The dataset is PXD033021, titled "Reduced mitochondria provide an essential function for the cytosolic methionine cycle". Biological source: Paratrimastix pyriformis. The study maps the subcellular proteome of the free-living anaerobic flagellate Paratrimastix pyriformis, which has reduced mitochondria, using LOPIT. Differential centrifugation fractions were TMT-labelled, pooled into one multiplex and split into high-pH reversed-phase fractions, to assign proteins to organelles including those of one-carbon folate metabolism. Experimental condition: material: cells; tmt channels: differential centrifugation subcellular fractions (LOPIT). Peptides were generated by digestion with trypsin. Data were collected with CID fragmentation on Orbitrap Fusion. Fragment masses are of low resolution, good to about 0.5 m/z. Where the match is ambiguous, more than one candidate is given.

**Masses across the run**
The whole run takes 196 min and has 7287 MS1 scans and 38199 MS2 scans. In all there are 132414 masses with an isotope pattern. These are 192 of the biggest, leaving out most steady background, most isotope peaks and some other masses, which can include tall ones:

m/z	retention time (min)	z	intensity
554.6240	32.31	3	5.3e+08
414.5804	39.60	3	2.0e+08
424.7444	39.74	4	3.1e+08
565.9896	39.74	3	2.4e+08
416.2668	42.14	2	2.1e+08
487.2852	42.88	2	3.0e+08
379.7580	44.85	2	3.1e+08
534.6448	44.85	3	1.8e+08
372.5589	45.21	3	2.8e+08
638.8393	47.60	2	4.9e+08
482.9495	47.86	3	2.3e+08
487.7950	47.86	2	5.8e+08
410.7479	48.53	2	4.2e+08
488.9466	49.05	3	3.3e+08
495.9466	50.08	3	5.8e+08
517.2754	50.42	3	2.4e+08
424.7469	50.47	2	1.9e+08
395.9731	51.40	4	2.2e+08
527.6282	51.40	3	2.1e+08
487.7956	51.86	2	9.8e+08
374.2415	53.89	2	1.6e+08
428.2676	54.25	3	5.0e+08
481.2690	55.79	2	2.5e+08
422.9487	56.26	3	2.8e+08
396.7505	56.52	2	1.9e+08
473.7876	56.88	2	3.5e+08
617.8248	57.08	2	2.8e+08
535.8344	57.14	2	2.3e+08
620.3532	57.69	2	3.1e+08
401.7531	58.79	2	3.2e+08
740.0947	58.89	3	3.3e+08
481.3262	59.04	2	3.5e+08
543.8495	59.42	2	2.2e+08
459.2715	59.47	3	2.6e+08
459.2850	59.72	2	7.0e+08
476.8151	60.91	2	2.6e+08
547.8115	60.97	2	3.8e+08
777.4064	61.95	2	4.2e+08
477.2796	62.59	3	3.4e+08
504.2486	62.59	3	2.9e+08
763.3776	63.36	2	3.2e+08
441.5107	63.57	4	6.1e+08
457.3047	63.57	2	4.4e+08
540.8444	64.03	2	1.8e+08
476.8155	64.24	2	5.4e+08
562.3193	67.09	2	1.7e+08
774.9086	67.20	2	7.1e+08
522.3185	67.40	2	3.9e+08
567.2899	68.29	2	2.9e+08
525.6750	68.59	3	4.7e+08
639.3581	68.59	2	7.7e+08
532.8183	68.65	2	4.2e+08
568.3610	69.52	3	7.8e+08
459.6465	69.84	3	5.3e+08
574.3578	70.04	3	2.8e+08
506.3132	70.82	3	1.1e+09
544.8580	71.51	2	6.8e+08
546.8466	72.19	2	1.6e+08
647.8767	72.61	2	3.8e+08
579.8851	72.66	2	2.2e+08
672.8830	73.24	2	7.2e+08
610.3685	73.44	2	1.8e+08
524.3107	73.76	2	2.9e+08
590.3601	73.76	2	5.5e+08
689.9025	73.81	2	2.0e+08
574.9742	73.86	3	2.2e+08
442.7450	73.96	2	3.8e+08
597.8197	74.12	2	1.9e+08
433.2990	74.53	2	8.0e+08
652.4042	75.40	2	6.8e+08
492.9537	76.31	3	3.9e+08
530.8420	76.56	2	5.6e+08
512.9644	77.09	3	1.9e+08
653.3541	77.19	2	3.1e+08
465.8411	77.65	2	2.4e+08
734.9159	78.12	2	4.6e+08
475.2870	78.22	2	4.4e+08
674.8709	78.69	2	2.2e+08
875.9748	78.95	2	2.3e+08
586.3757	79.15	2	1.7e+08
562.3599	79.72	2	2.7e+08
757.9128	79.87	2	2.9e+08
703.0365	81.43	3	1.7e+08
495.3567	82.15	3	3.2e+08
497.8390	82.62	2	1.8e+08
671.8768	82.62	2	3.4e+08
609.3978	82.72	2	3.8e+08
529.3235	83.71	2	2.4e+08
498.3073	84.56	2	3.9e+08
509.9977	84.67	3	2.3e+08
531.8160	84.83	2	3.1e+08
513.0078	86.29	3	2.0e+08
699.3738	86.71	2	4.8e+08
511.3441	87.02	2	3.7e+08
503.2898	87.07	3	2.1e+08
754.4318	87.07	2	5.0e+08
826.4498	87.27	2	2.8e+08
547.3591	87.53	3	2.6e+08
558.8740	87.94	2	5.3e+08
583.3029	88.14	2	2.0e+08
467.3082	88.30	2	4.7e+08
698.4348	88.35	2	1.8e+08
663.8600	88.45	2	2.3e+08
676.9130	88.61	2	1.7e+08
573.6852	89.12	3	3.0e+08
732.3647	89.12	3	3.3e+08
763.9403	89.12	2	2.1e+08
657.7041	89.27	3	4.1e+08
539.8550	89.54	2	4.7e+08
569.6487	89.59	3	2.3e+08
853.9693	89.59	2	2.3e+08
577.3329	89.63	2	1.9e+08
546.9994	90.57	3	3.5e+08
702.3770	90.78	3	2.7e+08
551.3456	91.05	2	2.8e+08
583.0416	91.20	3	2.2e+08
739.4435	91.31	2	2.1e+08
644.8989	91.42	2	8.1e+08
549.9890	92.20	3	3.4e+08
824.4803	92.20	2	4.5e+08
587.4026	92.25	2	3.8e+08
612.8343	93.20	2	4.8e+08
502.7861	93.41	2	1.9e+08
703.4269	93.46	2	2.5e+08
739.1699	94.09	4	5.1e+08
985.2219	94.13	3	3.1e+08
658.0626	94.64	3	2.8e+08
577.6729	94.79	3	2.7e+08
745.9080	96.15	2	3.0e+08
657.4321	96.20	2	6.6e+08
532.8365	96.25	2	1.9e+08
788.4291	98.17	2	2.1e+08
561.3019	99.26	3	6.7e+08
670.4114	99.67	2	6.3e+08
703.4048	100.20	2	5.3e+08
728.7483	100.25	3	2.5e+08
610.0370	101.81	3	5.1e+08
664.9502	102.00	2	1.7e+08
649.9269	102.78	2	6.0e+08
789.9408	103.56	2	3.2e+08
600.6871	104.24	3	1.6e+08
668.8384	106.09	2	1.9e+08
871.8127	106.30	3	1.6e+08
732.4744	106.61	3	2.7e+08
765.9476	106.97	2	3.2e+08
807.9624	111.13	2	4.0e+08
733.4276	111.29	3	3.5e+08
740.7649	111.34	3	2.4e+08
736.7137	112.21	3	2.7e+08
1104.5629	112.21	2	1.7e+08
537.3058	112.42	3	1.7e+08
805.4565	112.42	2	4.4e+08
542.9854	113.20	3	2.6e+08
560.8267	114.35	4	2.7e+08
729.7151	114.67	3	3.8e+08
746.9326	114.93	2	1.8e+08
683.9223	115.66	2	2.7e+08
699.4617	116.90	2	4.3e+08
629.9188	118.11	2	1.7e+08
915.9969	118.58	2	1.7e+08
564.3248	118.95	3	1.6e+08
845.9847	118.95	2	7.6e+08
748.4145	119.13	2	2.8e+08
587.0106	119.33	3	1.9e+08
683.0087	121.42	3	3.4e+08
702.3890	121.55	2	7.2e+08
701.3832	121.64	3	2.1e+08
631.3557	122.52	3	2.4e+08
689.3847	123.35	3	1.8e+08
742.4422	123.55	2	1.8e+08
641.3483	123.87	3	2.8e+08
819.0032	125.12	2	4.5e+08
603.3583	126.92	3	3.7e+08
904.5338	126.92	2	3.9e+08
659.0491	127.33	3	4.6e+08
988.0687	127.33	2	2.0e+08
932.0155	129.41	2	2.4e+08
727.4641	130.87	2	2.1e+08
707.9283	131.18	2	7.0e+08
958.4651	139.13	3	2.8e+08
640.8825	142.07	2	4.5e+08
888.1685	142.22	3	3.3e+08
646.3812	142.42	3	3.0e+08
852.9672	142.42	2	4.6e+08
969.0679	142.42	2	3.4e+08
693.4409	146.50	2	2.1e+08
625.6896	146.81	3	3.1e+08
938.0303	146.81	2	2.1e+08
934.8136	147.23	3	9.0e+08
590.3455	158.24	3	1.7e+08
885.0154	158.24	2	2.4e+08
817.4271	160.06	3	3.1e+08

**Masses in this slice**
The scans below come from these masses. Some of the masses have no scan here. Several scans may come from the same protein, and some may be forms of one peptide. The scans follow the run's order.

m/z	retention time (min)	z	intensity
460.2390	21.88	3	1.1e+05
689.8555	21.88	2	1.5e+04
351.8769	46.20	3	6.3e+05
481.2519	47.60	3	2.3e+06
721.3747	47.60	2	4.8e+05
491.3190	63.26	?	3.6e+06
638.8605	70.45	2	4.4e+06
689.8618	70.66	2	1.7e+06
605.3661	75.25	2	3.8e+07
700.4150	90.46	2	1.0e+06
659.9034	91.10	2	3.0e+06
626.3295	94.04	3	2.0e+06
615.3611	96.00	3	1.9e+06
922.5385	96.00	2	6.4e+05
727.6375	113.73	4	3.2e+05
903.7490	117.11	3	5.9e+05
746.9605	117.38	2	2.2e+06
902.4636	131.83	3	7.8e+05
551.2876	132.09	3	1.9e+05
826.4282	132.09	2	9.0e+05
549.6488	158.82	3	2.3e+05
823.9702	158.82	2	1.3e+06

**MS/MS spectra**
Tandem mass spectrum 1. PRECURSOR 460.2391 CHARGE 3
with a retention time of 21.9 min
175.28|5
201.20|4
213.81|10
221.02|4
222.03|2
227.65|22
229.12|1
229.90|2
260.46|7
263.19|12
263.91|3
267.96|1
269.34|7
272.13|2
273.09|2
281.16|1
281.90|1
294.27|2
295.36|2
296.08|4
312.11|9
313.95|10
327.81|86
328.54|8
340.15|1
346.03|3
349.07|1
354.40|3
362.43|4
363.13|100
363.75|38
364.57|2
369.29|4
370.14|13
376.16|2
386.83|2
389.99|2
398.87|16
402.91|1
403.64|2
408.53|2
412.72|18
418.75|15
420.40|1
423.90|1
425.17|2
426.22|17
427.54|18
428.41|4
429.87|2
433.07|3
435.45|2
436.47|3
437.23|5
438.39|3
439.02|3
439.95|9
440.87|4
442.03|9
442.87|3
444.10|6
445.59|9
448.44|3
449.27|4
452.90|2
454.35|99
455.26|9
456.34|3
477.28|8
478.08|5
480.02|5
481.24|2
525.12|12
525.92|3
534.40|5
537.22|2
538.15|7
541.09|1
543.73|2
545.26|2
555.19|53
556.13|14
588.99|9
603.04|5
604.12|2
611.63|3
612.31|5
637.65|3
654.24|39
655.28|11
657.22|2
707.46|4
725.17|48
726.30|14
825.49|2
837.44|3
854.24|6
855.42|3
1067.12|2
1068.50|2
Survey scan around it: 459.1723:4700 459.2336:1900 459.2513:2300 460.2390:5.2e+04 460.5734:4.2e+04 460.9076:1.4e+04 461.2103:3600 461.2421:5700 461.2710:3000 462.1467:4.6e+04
Fragment matches: 363.13 is y6++ or b5++, 327.81 is y5++ or b4++, 555.19 is y4, 725.17 is y6 or b5, 654.24 is y5 or b4, 227.65 is b2++, 412.72 is b6++, 427.54 is y7++, 426.22 is y3 or a2, 418.75 is y7-H2O++, 556.13 is y4 iso1, 525.12 is b3, 263.19 is b3++, 213.81 is y3++, 312.11 is y2, 477.28 is b7++, 854.24 is y7, 534.40 is b8++, 855.42 is y7 iso1, 537.22 is y4-H2O
Rank 1: (+229.16)-SHAEAVENHR
P(correct): 0.99
Protein: Dynein heavy chain 2 (PAPYR_7518, A0ABQ8UCZ1)

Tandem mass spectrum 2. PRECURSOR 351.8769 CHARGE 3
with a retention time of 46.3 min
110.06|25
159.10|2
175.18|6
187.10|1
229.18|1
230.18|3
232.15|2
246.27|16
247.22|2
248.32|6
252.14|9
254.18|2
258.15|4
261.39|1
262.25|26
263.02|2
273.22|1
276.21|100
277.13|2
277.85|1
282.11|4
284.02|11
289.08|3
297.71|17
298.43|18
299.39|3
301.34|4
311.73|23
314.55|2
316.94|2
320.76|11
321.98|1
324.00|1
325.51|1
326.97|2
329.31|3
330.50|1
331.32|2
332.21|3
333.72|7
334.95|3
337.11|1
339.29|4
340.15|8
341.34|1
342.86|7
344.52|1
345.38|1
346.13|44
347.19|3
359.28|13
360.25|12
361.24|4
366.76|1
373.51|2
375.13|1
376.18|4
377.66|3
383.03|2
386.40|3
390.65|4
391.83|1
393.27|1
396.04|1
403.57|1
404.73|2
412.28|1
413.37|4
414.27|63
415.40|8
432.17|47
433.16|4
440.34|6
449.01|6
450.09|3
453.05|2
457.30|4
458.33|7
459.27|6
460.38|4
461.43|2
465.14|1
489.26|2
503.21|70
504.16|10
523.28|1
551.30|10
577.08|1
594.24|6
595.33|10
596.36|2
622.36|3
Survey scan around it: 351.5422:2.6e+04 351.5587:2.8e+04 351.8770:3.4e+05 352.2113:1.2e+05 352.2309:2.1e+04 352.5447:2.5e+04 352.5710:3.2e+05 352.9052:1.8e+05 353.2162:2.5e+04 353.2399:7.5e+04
Fragment matches: 276.21 is b3++, 503.21 is y4, 414.27 is b2, 432.17 is y3, 346.13 is precursor-H2O+++, 110.06 is imm H, 311.73 is b4++, 320.76 is y5++, 551.30 is b3, 504.16 is y4 iso1, 252.14 is y4++, 415.40 is b2 iso1, 433.16 is y3 iso1, 622.36 is b4, 404.73 is b5++, 159.10 is imm W
Rank 1: (+229.16)-AIHAWAR
P(correct): 0.99
Protein: Dynein heavy chain 2 (PAPYR_7518, A0ABQ8UCZ1)

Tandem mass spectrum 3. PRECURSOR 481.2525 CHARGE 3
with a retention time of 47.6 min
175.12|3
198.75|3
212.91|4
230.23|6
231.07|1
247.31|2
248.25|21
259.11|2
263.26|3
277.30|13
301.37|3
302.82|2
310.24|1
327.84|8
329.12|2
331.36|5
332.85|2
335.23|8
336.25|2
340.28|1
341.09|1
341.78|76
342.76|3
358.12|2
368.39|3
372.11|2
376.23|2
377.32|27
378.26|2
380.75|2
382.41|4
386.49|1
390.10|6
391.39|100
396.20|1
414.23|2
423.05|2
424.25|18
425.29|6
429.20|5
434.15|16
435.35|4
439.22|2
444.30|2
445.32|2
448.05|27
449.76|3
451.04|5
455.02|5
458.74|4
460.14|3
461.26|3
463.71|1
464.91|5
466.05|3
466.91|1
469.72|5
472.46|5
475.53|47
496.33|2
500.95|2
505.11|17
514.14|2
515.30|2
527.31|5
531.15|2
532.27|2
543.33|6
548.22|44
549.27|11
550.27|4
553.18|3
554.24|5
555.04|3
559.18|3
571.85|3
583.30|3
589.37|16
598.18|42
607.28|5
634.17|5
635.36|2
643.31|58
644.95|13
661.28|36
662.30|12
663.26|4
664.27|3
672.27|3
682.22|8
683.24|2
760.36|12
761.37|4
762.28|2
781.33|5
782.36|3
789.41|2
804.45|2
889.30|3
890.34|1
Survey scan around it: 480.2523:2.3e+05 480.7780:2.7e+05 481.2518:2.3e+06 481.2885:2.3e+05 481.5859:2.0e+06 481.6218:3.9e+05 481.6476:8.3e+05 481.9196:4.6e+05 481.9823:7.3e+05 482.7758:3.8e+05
Fragment matches: 391.39 is b5++, 341.78 is b4++, 475.53 is precursor-H2O+++, 548.22 is y4, 661.28 is y5, 448.05 is b6++, 424.25 is b2, 505.11 is b7++, 434.15 is y3, 277.30 is b3++, 662.30 is y5 iso1, 760.36 is y6, 549.27 is y4 iso1, 335.23 is y2, 682.22 is b4, 425.29 is b2 iso1, 781.33 is b5, 554.24 is b8++, 761.37 is y6 iso1, 553.18 is b3, 175.12 is y1, 782.36 is b5 iso1, 531.15 is y4-NH3, 445.32 is y7++, 683.24 is b4 iso1
Rank 1: (+229.16)-GHEEVLNVC(+57.02)R
P(correct): 0.99
Protein: Dynein heavy chain 2 (PAPYR_7518, A0ABQ8UCZ1)

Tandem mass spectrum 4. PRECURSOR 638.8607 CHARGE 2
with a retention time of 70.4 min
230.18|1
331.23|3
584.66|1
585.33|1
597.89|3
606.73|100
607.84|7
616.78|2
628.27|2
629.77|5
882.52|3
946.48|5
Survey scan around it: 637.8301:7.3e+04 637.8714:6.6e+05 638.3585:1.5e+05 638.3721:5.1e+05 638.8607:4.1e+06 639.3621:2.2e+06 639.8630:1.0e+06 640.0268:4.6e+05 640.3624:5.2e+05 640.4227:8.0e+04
Fragment matches: 946.48 is y8, 629.77 is precursor-H2O++, 331.23 is b1, 628.27 is b4
Rank 1: (+229.16)-TPAEITIM(+15.99)R
P(correct): 0.90
Protein: Xaa-Pro dipeptidase (PAPYR_15, A0ABQ8V168)

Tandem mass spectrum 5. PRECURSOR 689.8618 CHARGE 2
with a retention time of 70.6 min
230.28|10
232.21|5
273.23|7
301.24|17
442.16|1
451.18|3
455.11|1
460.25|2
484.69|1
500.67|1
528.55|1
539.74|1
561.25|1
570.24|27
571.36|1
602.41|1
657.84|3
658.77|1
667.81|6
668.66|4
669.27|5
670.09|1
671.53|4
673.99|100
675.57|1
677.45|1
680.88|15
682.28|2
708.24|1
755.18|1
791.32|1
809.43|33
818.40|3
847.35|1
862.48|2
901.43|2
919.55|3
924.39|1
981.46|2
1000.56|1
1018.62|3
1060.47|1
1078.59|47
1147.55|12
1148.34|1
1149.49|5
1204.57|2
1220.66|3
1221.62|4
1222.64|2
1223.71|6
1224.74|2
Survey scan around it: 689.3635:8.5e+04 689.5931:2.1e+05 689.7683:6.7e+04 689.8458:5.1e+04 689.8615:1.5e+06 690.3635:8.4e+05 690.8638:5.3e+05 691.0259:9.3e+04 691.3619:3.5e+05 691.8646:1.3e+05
Fragment matches: 1078.59 is y10, 809.43 is y7, 570.24 is b4, 301.24 is b1, 680.88 is precursor-H2O++, 1147.55 is b9, 273.23 is a1, 232.21 is y2, 671.53 is b5, 1018.62 is b8, 818.40 is b6, 919.55 is b7, 901.43 is b7-H2O, 460.25 is y4, 571.36 is b4 iso1
Rank 1: (+229.16)-APGDTFTVEGR
P(correct): 0.99
Protein: Dynein heavy chain 2 (PAPYR_7518, A0ABQ8UCZ1)

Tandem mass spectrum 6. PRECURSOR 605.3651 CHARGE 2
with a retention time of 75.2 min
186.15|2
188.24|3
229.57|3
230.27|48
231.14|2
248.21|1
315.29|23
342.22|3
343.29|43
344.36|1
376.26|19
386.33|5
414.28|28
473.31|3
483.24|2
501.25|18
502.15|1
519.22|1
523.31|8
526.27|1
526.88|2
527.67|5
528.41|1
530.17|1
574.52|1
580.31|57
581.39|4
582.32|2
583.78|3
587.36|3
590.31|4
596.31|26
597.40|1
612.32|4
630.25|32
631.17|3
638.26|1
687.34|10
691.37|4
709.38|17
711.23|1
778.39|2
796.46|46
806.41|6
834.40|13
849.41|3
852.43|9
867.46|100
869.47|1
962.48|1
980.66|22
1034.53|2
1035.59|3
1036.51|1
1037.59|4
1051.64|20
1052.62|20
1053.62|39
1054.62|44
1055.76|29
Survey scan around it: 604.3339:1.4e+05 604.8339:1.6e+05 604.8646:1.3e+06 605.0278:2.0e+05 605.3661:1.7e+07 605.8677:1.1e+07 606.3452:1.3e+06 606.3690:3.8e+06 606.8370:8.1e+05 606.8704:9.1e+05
Fragment matches: 867.46 is y6, 580.31 is y3, 796.46 is y5, 343.29 is b1, 630.25 is b4, 414.28 is b2, 596.31 is precursor-H2O++, 315.29 is a1, 376.26 is y1, 501.25 is b3, 709.38 is y4, 834.40 is b6, 687.34 is b5, 523.31 is y2, 806.41 is a6, 386.33 is a2, 612.32 is b4-H2O, 581.39 is y3 iso1, 691.37 is y4-H2O, 631.17 is b4 iso1, 473.31 is a3, 849.41 is y6-H2O, 483.24 is b3-H2O, 502.15 is b3 iso1
Rank 1: (+229.16)-IASEGFK(+229.16)
P(correct): 0.99
Protein: Xaa-Pro dipeptidase (PAPYR_15, A0ABQ8V168)

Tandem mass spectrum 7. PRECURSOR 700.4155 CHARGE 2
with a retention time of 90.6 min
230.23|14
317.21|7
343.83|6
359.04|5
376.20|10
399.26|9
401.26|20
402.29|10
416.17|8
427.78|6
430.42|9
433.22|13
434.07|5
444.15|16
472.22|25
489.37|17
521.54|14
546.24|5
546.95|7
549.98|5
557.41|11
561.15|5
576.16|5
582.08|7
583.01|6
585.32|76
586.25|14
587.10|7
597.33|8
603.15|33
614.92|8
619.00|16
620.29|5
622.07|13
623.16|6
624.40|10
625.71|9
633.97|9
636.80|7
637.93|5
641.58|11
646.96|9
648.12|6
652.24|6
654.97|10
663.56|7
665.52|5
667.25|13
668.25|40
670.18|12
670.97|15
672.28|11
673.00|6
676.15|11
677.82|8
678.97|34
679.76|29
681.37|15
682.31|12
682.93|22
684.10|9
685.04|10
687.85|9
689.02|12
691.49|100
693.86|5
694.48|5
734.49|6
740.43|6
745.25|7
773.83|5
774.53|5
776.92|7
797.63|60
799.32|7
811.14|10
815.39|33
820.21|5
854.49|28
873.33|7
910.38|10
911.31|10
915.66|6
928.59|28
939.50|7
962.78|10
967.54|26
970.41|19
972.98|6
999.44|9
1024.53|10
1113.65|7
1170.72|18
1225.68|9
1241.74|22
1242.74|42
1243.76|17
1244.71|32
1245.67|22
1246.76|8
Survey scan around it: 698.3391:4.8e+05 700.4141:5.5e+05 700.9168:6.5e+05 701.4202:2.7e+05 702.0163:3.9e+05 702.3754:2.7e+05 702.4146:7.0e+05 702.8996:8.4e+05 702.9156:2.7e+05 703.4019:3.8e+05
Fragment matches: 691.49 is precursor-H2O++, 585.32 is b4, 797.63 is b6, 815.39 is y9, 603.15 is y7, 928.59 is y10, 854.49 is b7, 967.54 is b8, 472.22 is b3, 401.26 is b2, 444.15 is a3, 681.37 is b5-NH3, 433.22 is y5, 557.41 is y12++ or a4, 376.20 is y4, 1024.53 is b9, 1225.68 is b12, 999.44 is y11, 416.17 is y5-NH3, 1113.65 is y12, 546.24 is y6, 359.04 is y4-NH3, 434.07 is y5 iso1
Rank 1: (+229.16)-GNALLVGIGGSGR
P(correct): 0.99
Protein: Dynein heavy chain 2 (PAPYR_7518, A0ABQ8UCZ1)

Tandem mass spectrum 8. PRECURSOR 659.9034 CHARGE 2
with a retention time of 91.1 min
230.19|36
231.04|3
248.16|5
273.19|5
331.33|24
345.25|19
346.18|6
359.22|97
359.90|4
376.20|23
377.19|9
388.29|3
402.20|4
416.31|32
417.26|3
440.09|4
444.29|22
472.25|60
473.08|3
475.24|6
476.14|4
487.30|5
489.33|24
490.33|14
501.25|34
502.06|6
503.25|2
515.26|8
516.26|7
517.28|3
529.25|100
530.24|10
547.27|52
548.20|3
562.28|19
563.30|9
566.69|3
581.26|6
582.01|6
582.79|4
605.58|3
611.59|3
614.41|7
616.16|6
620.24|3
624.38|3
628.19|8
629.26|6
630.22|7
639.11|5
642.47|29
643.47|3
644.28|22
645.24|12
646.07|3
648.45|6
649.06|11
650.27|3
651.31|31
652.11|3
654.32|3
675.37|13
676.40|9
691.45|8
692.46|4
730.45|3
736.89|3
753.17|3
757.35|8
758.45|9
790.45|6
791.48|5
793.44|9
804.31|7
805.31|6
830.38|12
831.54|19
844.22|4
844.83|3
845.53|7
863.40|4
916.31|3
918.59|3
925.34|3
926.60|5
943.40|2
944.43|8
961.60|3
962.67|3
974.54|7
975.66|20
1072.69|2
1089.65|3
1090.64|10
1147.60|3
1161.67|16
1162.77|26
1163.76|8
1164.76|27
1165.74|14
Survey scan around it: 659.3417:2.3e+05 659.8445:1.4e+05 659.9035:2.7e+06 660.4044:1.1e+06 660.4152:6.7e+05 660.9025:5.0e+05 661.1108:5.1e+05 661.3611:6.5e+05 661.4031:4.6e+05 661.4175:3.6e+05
Fragment matches: 359.22 is y1-NH3, 651.31 is precursor-H2O++, 376.20 is y1, 644.28 is b4, 345.25 is b1, 562.28 is y3, 675.37 is y4, 563.30 is y3 iso1, 515.26 is b3, 757.35 is b5, 974.54 is y7, 475.24 is y2, 487.30 is a3, 402.20 is b2, 943.40 is b7
Rank 1: (+229.16)-DGLELSVK(+229.16)
P(correct): 0.99
Protein: Dynein heavy chain 2 (PAPYR_7518, A0ABQ8UCZ1)

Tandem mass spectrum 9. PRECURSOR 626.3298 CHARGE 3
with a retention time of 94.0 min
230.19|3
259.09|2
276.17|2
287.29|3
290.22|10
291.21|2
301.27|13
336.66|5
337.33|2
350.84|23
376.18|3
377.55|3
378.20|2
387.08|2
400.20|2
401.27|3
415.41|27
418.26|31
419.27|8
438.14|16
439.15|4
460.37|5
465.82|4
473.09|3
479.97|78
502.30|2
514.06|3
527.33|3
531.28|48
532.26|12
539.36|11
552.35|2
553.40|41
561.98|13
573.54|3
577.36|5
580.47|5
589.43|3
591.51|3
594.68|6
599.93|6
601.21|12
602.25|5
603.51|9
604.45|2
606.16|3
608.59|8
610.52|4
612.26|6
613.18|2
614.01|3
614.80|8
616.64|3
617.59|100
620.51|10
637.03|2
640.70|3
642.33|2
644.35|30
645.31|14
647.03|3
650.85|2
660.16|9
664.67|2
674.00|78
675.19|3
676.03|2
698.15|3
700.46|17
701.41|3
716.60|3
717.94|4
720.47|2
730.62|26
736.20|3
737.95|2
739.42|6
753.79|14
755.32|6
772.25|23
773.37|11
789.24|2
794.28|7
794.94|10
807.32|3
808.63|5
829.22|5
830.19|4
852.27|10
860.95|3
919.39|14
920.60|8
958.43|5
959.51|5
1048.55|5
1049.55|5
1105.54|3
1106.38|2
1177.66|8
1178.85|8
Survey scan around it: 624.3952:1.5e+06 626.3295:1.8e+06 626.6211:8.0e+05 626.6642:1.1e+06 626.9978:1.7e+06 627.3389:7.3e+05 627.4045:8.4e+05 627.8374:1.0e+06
Fragment matches: 617.59 is b8++, 674.00 is b9++, 479.97 is b6++, 531.28 is y4, 553.40 is b7++, 418.26 is y3, 644.35 is y5, 415.41 is b5++, 730.62 is b10++, 772.25 is y6, 350.84 is b4++, 700.46 is b4, 438.14 is b2, 645.31 is y5 iso1, 919.39 is y7, 301.27 is b1 or b3++, 601.21 is b3, 532.26 is y4 iso1, 773.37 is y6 iso1, 620.51 is precursor-H2O+++, 290.22 is y2, 852.27 is b12++, 419.27 is y3 iso1, 1177.66 is y9, 958.43 is b6, 1048.55 is y8, 602.25 is b3 iso1, 439.15 is b2 iso1, 1105.54 is b7, 701.41 is b4 iso1, 1106.38 is b7 iso1, 400.20 is y3-H2O
Rank 1: (+229.16)-AHYVEEFQLLQDR
P(correct): 0.99
Protein: Dynein heavy chain 2 (PAPYR_7518, A0ABQ8UCZ1)

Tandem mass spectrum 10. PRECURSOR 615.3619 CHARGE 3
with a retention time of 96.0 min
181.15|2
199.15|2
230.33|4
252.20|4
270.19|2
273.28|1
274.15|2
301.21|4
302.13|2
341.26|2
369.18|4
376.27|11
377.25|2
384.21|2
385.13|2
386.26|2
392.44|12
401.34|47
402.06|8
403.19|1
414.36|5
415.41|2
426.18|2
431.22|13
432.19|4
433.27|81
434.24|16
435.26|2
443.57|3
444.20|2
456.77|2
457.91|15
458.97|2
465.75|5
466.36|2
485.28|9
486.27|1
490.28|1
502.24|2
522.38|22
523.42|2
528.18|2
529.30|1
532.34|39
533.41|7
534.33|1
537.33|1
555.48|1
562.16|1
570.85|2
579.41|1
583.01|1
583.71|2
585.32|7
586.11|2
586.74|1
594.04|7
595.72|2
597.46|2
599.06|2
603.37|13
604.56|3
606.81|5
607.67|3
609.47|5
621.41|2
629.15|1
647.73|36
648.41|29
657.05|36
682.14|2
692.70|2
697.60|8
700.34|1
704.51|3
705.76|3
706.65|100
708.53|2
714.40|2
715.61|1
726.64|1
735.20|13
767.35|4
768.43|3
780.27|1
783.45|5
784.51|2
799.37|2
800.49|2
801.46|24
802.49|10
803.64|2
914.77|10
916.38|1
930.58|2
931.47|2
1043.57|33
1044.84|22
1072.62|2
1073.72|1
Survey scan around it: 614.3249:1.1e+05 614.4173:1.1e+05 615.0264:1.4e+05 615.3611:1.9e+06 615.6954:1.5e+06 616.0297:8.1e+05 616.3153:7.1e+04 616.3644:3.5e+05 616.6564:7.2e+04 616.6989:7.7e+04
Fragment matches: 706.65 is b12++, 433.27 is y2, 401.34 is y6++, 532.34 is y3, 647.73 is b11-H2O++, 657.05 is b11++, 1043.57 is b8, 801.46 is y6, 522.38 is b8++, 434.24 is y2 iso1, 457.91 is b7++, 603.37 is y4, 735.20 is b13++, 376.27 is y1, 802.49 is y6 iso1, 485.28 is b3, 533.41 is y3 iso1, 783.45 is y6-H2O, 414.36 is b2, 465.75 is y7++, 767.35 is b6, 301.21 is b1, 604.56 is y4 iso1, 704.51 is y5, 930.58 is y7, 377.25 is y1 iso1, 621.41 is b10++, 784.51 is y6-H2O iso1, 931.47 is y7 iso1, 415.41 is b2 iso1, 486.27 is b3 iso1
Rank 1: (+229.16)-AIAQPGFEPTAVGK(+229.16)
P(correct): 0.99
Protein: Dynein heavy chain 2 (PAPYR_7518, A0ABQ8UCZ1)

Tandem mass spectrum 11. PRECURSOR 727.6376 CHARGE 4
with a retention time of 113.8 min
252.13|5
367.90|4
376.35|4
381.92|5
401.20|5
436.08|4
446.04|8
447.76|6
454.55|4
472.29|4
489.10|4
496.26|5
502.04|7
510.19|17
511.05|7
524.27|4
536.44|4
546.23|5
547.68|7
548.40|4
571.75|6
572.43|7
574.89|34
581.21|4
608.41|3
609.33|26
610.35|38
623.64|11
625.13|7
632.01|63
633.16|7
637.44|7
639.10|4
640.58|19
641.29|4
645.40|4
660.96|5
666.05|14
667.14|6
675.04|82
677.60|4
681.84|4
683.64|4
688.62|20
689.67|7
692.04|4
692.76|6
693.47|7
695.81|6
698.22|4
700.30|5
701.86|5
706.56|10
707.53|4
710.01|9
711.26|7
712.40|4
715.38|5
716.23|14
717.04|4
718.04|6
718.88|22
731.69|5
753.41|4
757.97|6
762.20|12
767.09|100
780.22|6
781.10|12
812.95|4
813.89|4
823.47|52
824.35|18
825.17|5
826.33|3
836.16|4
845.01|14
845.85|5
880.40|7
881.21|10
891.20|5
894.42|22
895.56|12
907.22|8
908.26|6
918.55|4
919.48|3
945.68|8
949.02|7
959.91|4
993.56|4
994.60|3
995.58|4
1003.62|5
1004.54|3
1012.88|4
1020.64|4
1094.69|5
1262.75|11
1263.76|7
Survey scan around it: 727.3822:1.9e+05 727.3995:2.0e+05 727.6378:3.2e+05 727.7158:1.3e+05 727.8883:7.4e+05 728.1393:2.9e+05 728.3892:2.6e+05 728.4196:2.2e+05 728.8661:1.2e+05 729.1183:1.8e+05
Fragment matches: 767.09 is b11++, 675.04 is b9++, 632.01 is y12++, 823.47 is y7, 610.35 is b8++, 574.89 is b7++, 609.33 is y5, 894.42 is y8, 688.62 is y13++, 824.35 is y7 iso1, 510.19 is b6++, 845.01 is y16++, 716.23 is y20+++, 762.20 is b4 or y21+++, 895.56 is y8 iso1, 1262.75 is y12, 907.22 is b14++, 446.04 is b5++, 1263.76 is y12 iso1, 401.20 is y3, 496.26 is a2, 524.27 is b2, 472.29 is y4, 993.56 is y9
Rank 1: (+229.16)-YMTHEQEAELALPATVAVDHAILR
P(correct): 0.99
Protein: Xaa-Pro dipeptidase (PAPYR_15, A0ABQ8V168)

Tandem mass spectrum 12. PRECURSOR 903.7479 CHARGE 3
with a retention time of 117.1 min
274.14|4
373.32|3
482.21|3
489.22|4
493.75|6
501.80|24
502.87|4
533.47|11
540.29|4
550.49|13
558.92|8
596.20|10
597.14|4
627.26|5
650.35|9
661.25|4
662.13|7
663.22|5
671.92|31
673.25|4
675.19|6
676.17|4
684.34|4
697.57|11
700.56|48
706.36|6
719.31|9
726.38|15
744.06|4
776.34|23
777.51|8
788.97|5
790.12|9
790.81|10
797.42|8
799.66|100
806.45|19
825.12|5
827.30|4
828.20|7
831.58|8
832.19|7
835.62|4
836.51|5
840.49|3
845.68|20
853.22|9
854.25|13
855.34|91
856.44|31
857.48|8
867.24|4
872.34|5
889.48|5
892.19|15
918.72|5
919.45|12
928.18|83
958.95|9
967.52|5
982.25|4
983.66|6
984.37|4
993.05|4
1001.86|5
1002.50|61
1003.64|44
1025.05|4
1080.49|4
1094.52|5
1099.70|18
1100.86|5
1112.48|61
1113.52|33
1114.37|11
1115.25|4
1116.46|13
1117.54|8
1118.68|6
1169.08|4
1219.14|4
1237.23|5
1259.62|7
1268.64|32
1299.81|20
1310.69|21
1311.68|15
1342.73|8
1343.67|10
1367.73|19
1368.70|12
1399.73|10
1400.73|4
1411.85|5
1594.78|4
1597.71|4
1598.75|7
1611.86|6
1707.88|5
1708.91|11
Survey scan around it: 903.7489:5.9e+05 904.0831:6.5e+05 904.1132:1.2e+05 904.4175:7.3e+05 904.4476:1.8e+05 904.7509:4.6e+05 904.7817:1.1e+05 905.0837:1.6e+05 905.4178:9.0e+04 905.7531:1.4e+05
Fragment matches: 799.66 is y15++, 855.34 is b4, 928.18 is y17++, 1112.48 is b6, 1002.50 is y9, 700.56 is y13++, 1003.64 is y9 iso1, 1113.52 is b6 iso1, 856.44 is b4 iso1, 671.92 is y12++, 501.80 is y9++, 776.34 is y7, 1310.69 is b8, 1367.73 is b9, 1311.68 is b8 iso1, 726.38 is b3, 854.25 is b12++, 1116.46 is y10, 1368.70 is b9 iso1, 790.81 is y15-NH3++ or y15-H2O++, 1399.73 is y13, 719.31 is y6, 1342.73 is y12, 1117.54 is y10 iso1, 777.51 is y7 iso1, 797.42 is b11++, 558.92 is y10++, 1707.88 is b12, 1094.52 is b6-H2O, 967.52 is b14++, 1400.73 is y13 iso1, 540.29 is b2, 274.14 is y2, 1597.71 is y15, 1169.08 is b18++, 373.32 is y3
Rank 1: (+229.16)-FYWEPC(+57.02)PTGPENPEGGEC(+57.02)VVR
P(correct): 0.99
Protein: Dynein heavy chain 2 (PAPYR_7518, A0ABQ8UCZ1)

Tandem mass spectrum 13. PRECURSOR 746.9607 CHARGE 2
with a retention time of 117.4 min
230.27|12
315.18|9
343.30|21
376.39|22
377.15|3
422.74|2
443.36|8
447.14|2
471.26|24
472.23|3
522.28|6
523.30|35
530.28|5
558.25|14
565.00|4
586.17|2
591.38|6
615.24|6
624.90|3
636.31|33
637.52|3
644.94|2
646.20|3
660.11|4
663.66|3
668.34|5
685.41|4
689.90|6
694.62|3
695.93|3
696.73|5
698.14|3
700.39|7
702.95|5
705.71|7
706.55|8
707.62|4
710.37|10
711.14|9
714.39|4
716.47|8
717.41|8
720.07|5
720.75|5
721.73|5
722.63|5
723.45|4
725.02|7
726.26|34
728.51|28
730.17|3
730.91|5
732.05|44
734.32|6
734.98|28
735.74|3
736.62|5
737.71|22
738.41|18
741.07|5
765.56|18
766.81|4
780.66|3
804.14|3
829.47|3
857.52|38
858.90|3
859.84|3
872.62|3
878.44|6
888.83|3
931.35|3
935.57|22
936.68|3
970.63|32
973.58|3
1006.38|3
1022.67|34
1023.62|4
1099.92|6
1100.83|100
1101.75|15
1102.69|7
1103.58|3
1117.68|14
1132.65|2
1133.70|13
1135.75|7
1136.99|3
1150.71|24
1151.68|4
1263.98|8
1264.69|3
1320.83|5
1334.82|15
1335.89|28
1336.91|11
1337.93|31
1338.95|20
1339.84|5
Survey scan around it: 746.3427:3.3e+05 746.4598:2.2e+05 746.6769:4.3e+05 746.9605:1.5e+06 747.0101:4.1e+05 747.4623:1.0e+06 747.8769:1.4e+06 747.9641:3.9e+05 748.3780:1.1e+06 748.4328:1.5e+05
Fragment matches: 857.52 is b6, 523.30 is y2, 1022.67 is y7, 636.31 is y3, 970.63 is b7, 728.51 is b5, 471.26 is b2, 1150.71 is y8, 935.57 is y6, 376.39 is y1, 343.30 is b1, 765.56 is y4, 558.25 is b3, 1117.68 is b8, 1133.70 is y8-NH3, 315.18 is a1, 443.36 is a2, 1151.68 is y8 iso1, 1023.62 is y7 iso1, 472.23 is b2 iso1, 936.68 is y6 iso1, 1132.65 is y8-H2O
Rank 1: (+229.16)-LQSGLEIFK(+229.16)
P(correct): 0.99
Protein: Dynein heavy chain 2 (PAPYR_7518, A0ABQ8UCZ1)

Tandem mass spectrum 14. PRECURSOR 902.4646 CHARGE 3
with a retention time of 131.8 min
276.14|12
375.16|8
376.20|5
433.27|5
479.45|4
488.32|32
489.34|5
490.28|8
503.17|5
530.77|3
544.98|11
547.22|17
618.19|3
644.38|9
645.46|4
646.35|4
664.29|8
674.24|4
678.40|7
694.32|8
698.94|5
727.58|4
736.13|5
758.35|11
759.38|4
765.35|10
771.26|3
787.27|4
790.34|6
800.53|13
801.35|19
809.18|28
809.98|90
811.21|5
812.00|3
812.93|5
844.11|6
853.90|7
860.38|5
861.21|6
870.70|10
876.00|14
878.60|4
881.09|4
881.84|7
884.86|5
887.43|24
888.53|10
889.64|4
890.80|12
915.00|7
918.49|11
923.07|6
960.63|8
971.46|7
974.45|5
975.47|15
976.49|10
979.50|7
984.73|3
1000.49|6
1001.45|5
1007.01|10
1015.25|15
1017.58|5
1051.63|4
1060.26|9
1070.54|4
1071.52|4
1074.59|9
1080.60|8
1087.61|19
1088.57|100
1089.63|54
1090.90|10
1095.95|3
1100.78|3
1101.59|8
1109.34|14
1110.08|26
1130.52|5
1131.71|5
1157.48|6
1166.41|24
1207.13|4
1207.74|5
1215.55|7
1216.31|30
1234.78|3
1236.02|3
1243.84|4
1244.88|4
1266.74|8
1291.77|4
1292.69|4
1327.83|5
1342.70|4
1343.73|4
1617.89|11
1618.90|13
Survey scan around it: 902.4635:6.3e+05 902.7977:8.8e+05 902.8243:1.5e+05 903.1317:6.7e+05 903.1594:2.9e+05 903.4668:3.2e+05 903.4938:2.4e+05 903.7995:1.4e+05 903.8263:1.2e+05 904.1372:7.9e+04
Fragment matches: 1088.57 is b8, 1089.63 is b8 iso1, 488.32 is y4, 1166.41 is b20++, 887.43 is y8, 1087.61 is y10, 975.47 is b7, 1109.34 is b19++, 800.53 is y15-H2O++, 1618.90 is b13, 276.14 is y2, 758.35 is y7, 1617.89 is y15, 918.49 is b6, 976.49 is b7 iso1, 888.53 is y8 iso1, 644.38 is y6, 1060.26 is b18++, 375.16 is y3, 1000.49 is y9, 790.34 is b5, 489.34 is y4 iso1, 974.45 is b16++, 1071.52 is b8-NH3, 759.38 is y7 iso1, 645.46 is y6 iso1, 1291.77 is y12, 1292.69 is y12 iso1, 1234.78 is y11
Rank 1: (+229.16)-EWTGSQGLPNDGFSIENGVLVTR
P(correct): 0.99
Protein: Dynein heavy chain 2 (PAPYR_7518, A0ABQ8UCZ1)

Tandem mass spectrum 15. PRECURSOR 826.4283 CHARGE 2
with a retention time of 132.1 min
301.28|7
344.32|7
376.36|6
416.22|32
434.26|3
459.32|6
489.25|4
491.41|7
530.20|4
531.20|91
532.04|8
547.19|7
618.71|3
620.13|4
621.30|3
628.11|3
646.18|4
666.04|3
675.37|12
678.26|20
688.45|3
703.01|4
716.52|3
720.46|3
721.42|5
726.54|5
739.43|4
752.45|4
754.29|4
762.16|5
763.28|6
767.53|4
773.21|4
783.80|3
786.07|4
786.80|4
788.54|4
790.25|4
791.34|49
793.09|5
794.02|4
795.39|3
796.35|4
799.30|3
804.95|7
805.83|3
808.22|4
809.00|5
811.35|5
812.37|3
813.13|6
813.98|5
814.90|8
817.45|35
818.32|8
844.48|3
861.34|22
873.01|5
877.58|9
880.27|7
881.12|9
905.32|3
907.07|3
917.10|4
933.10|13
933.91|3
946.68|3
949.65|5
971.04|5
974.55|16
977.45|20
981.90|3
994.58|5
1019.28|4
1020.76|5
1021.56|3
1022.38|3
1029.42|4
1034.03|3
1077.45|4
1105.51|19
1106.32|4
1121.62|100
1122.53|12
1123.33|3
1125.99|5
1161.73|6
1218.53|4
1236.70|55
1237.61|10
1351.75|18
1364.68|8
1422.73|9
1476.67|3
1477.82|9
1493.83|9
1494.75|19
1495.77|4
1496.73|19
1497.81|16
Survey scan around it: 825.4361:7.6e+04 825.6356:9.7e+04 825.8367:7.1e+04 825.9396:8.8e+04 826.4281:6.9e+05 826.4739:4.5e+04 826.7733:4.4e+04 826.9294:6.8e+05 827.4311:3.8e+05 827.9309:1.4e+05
Fragment matches: 1121.62 is y8, 531.20 is b3, 1236.70 is y9, 791.34 is b5, 817.45 is precursor-H2O++, 416.22 is y3 or b2, 861.34 is y6, 678.26 is b4, 977.45 is b6, 1105.51 is b7, 1351.75 is y10, 974.55 is y7, 1122.53 is y8 iso1, 675.37 is y5, 1237.61 is y9 iso1, 1477.82 is b10, 1364.68 is b9, 532.04 is b3 iso1, 547.19 is y4, 301.28 is b1, 1106.32 is b7 iso1, 844.48 is y6-NH3
Rank 1: (+229.16)-ADDFLWQMQLR
P(correct): 0.99
Protein: Dynein heavy chain 2 (PAPYR_7518, A0ABQ8UCZ1)

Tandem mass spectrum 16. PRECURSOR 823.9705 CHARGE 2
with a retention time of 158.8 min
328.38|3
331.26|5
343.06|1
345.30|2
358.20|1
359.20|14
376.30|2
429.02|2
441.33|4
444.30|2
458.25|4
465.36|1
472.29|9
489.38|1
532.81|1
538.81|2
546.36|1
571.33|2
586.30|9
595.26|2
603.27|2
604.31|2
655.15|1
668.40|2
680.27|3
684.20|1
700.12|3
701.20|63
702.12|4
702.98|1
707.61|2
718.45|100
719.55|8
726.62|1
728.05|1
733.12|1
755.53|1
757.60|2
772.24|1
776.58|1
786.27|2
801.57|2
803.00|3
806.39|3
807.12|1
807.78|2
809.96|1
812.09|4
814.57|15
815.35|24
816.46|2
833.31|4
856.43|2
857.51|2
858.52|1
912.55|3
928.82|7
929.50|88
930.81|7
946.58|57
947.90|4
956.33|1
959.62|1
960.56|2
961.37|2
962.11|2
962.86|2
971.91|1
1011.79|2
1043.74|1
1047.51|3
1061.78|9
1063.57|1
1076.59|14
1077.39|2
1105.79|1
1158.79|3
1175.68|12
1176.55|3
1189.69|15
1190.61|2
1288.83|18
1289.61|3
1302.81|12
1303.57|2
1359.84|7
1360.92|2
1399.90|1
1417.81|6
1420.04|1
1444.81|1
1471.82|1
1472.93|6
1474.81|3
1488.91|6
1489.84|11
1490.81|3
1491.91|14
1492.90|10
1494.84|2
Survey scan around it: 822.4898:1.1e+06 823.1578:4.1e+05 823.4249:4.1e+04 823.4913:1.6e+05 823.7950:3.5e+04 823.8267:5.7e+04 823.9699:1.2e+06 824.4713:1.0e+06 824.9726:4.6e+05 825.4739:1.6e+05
Fragment matches: 718.45 is y6, 929.50 is b6, 701.20 is b4, 946.58 is y8, 1288.83 is y11, 1189.69 is b8, 814.57 is b5, 1076.59 is b7, 359.20 is b1, 1175.68 is y10, 1302.81 is b9, 1061.78 is y9, 586.30 is b3, 472.29 is b2, 719.55 is y6 iso1, 1359.84 is b10, 1472.93 is b11, 331.26 is a1, 702.12 is b4 iso1, 458.25 is y4, 441.33 is y4-NH3, 912.55 is b6-NH3, 1158.79 is y10-NH3, 328.38 is y3-NH3, 1176.55 is y10 iso1, 1077.39 is b7 iso1, 571.33 is y5, 1190.61 is b8 iso1, 1360.92 is b10 iso1
Rank 1: (+229.16)-ELNDLDFLLGLR
P(correct): 0.99
Protein: Dynein heavy chain 2 (PAPYR_7518, A0ABQ8UCZ1)

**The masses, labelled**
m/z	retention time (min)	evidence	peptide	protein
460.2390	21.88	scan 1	(+229.16)-SHAEAVENHR	Dynein heavy chain 2 (A0ABQ8UCZ1)
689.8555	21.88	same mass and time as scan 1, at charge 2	(+229.16)-SHAEAVENHR	Dynein heavy chain 2 (A0ABQ8UCZ1)
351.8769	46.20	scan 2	(+229.16)-AIHAWAR	Dynein heavy chain 2 (A0ABQ8UCZ1)
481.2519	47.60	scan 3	(+229.16)-GHEEVLNVC(+57.02)R	Dynein heavy chain 2 (A0ABQ8UCZ1)
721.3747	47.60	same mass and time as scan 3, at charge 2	(+229.16)-GHEEVLNVC(+57.02)R	Dynein heavy chain 2 (A0ABQ8UCZ1)
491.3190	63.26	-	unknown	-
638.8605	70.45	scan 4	(+229.16)-TPAEITIM(+15.99)R	Xaa-Pro dipeptidase (A0ABQ8V168)
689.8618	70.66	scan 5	(+229.16)-APGDTFTVEGR	Dynein heavy chain 2 (A0ABQ8UCZ1)
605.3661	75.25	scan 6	(+229.16)-IASEGFK(+229.16)	Xaa-Pro dipeptidase (A0ABQ8V168)
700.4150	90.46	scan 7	(+229.16)-GNALLVGIGGSGR	Dynein heavy chain 2 (A0ABQ8UCZ1)
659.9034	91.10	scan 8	(+229.16)-DGLELSVK(+229.16)	Dynein heavy chain 2 (A0ABQ8UCZ1)
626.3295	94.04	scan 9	(+229.16)-AHYVEEFQLLQDR	Dynein heavy chain 2 (A0ABQ8UCZ1)
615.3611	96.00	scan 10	(+229.16)-AIAQPGFEPTAVGK(+229.16)	Dynein heavy chain 2 (A0ABQ8UCZ1)
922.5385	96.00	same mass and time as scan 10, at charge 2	(+229.16)-AIAQPGFEPTAVGK(+229.16)	Dynein heavy chain 2 (A0ABQ8UCZ1)
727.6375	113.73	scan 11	(+229.16)-YMTHEQEAELALPATVAVDHAILR	Xaa-Pro dipeptidase (A0ABQ8V168)
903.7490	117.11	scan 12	(+229.16)-FYWEPC(+57.02)PTGPENPEGGEC(+57.02)VVR	Dynein heavy chain 2 (A0ABQ8UCZ1)
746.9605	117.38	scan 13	(+229.16)-LQSGLEIFK(+229.16)	Dynein heavy chain 2 (A0ABQ8UCZ1)
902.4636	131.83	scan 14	(+229.16)-EWTGSQGLPNDGFSIENGVLVTR	Dynein heavy chain 2 (A0ABQ8UCZ1)
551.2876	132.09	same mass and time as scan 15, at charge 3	(+229.16)-ADDFLWQMQLR	Dynein heavy chain 2 (A0ABQ8UCZ1)
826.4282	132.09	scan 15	(+229.16)-ADDFLWQMQLR	Dynein heavy chain 2 (A0ABQ8UCZ1)
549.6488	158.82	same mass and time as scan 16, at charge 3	(+229.16)-ELNDLDFLLGLR	Dynein heavy chain 2 (A0ABQ8UCZ1)
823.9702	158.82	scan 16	(+229.16)-ELNDLDFLLGLR	Dynein heavy chain 2 (A0ABQ8UCZ1)

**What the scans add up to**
- Scans 1, 2, 3, 5, 7, 8, 9, 10, 12, 13, 14, 15 and 16: 13 peptides of Dynein heavy chain 2 (PAPYR_7518, A0ABQ8UCZ1). These scans cover residues 172-184, 188-197, 284-290, 787-796, 1408-1415, 1466-1474, 1489-1500, 2046-2077, 2201-2211, 3130-3142, 3556-3569 and 3746-3768 of its 3823 residues.
- Scans 4, 6 and 11: 3 peptides of Xaa-Pro dipeptidase (PAPYR_15, A0ABQ8V168). These scans cover residues 159-182, 193-201 and 206-212 of its 488 residues.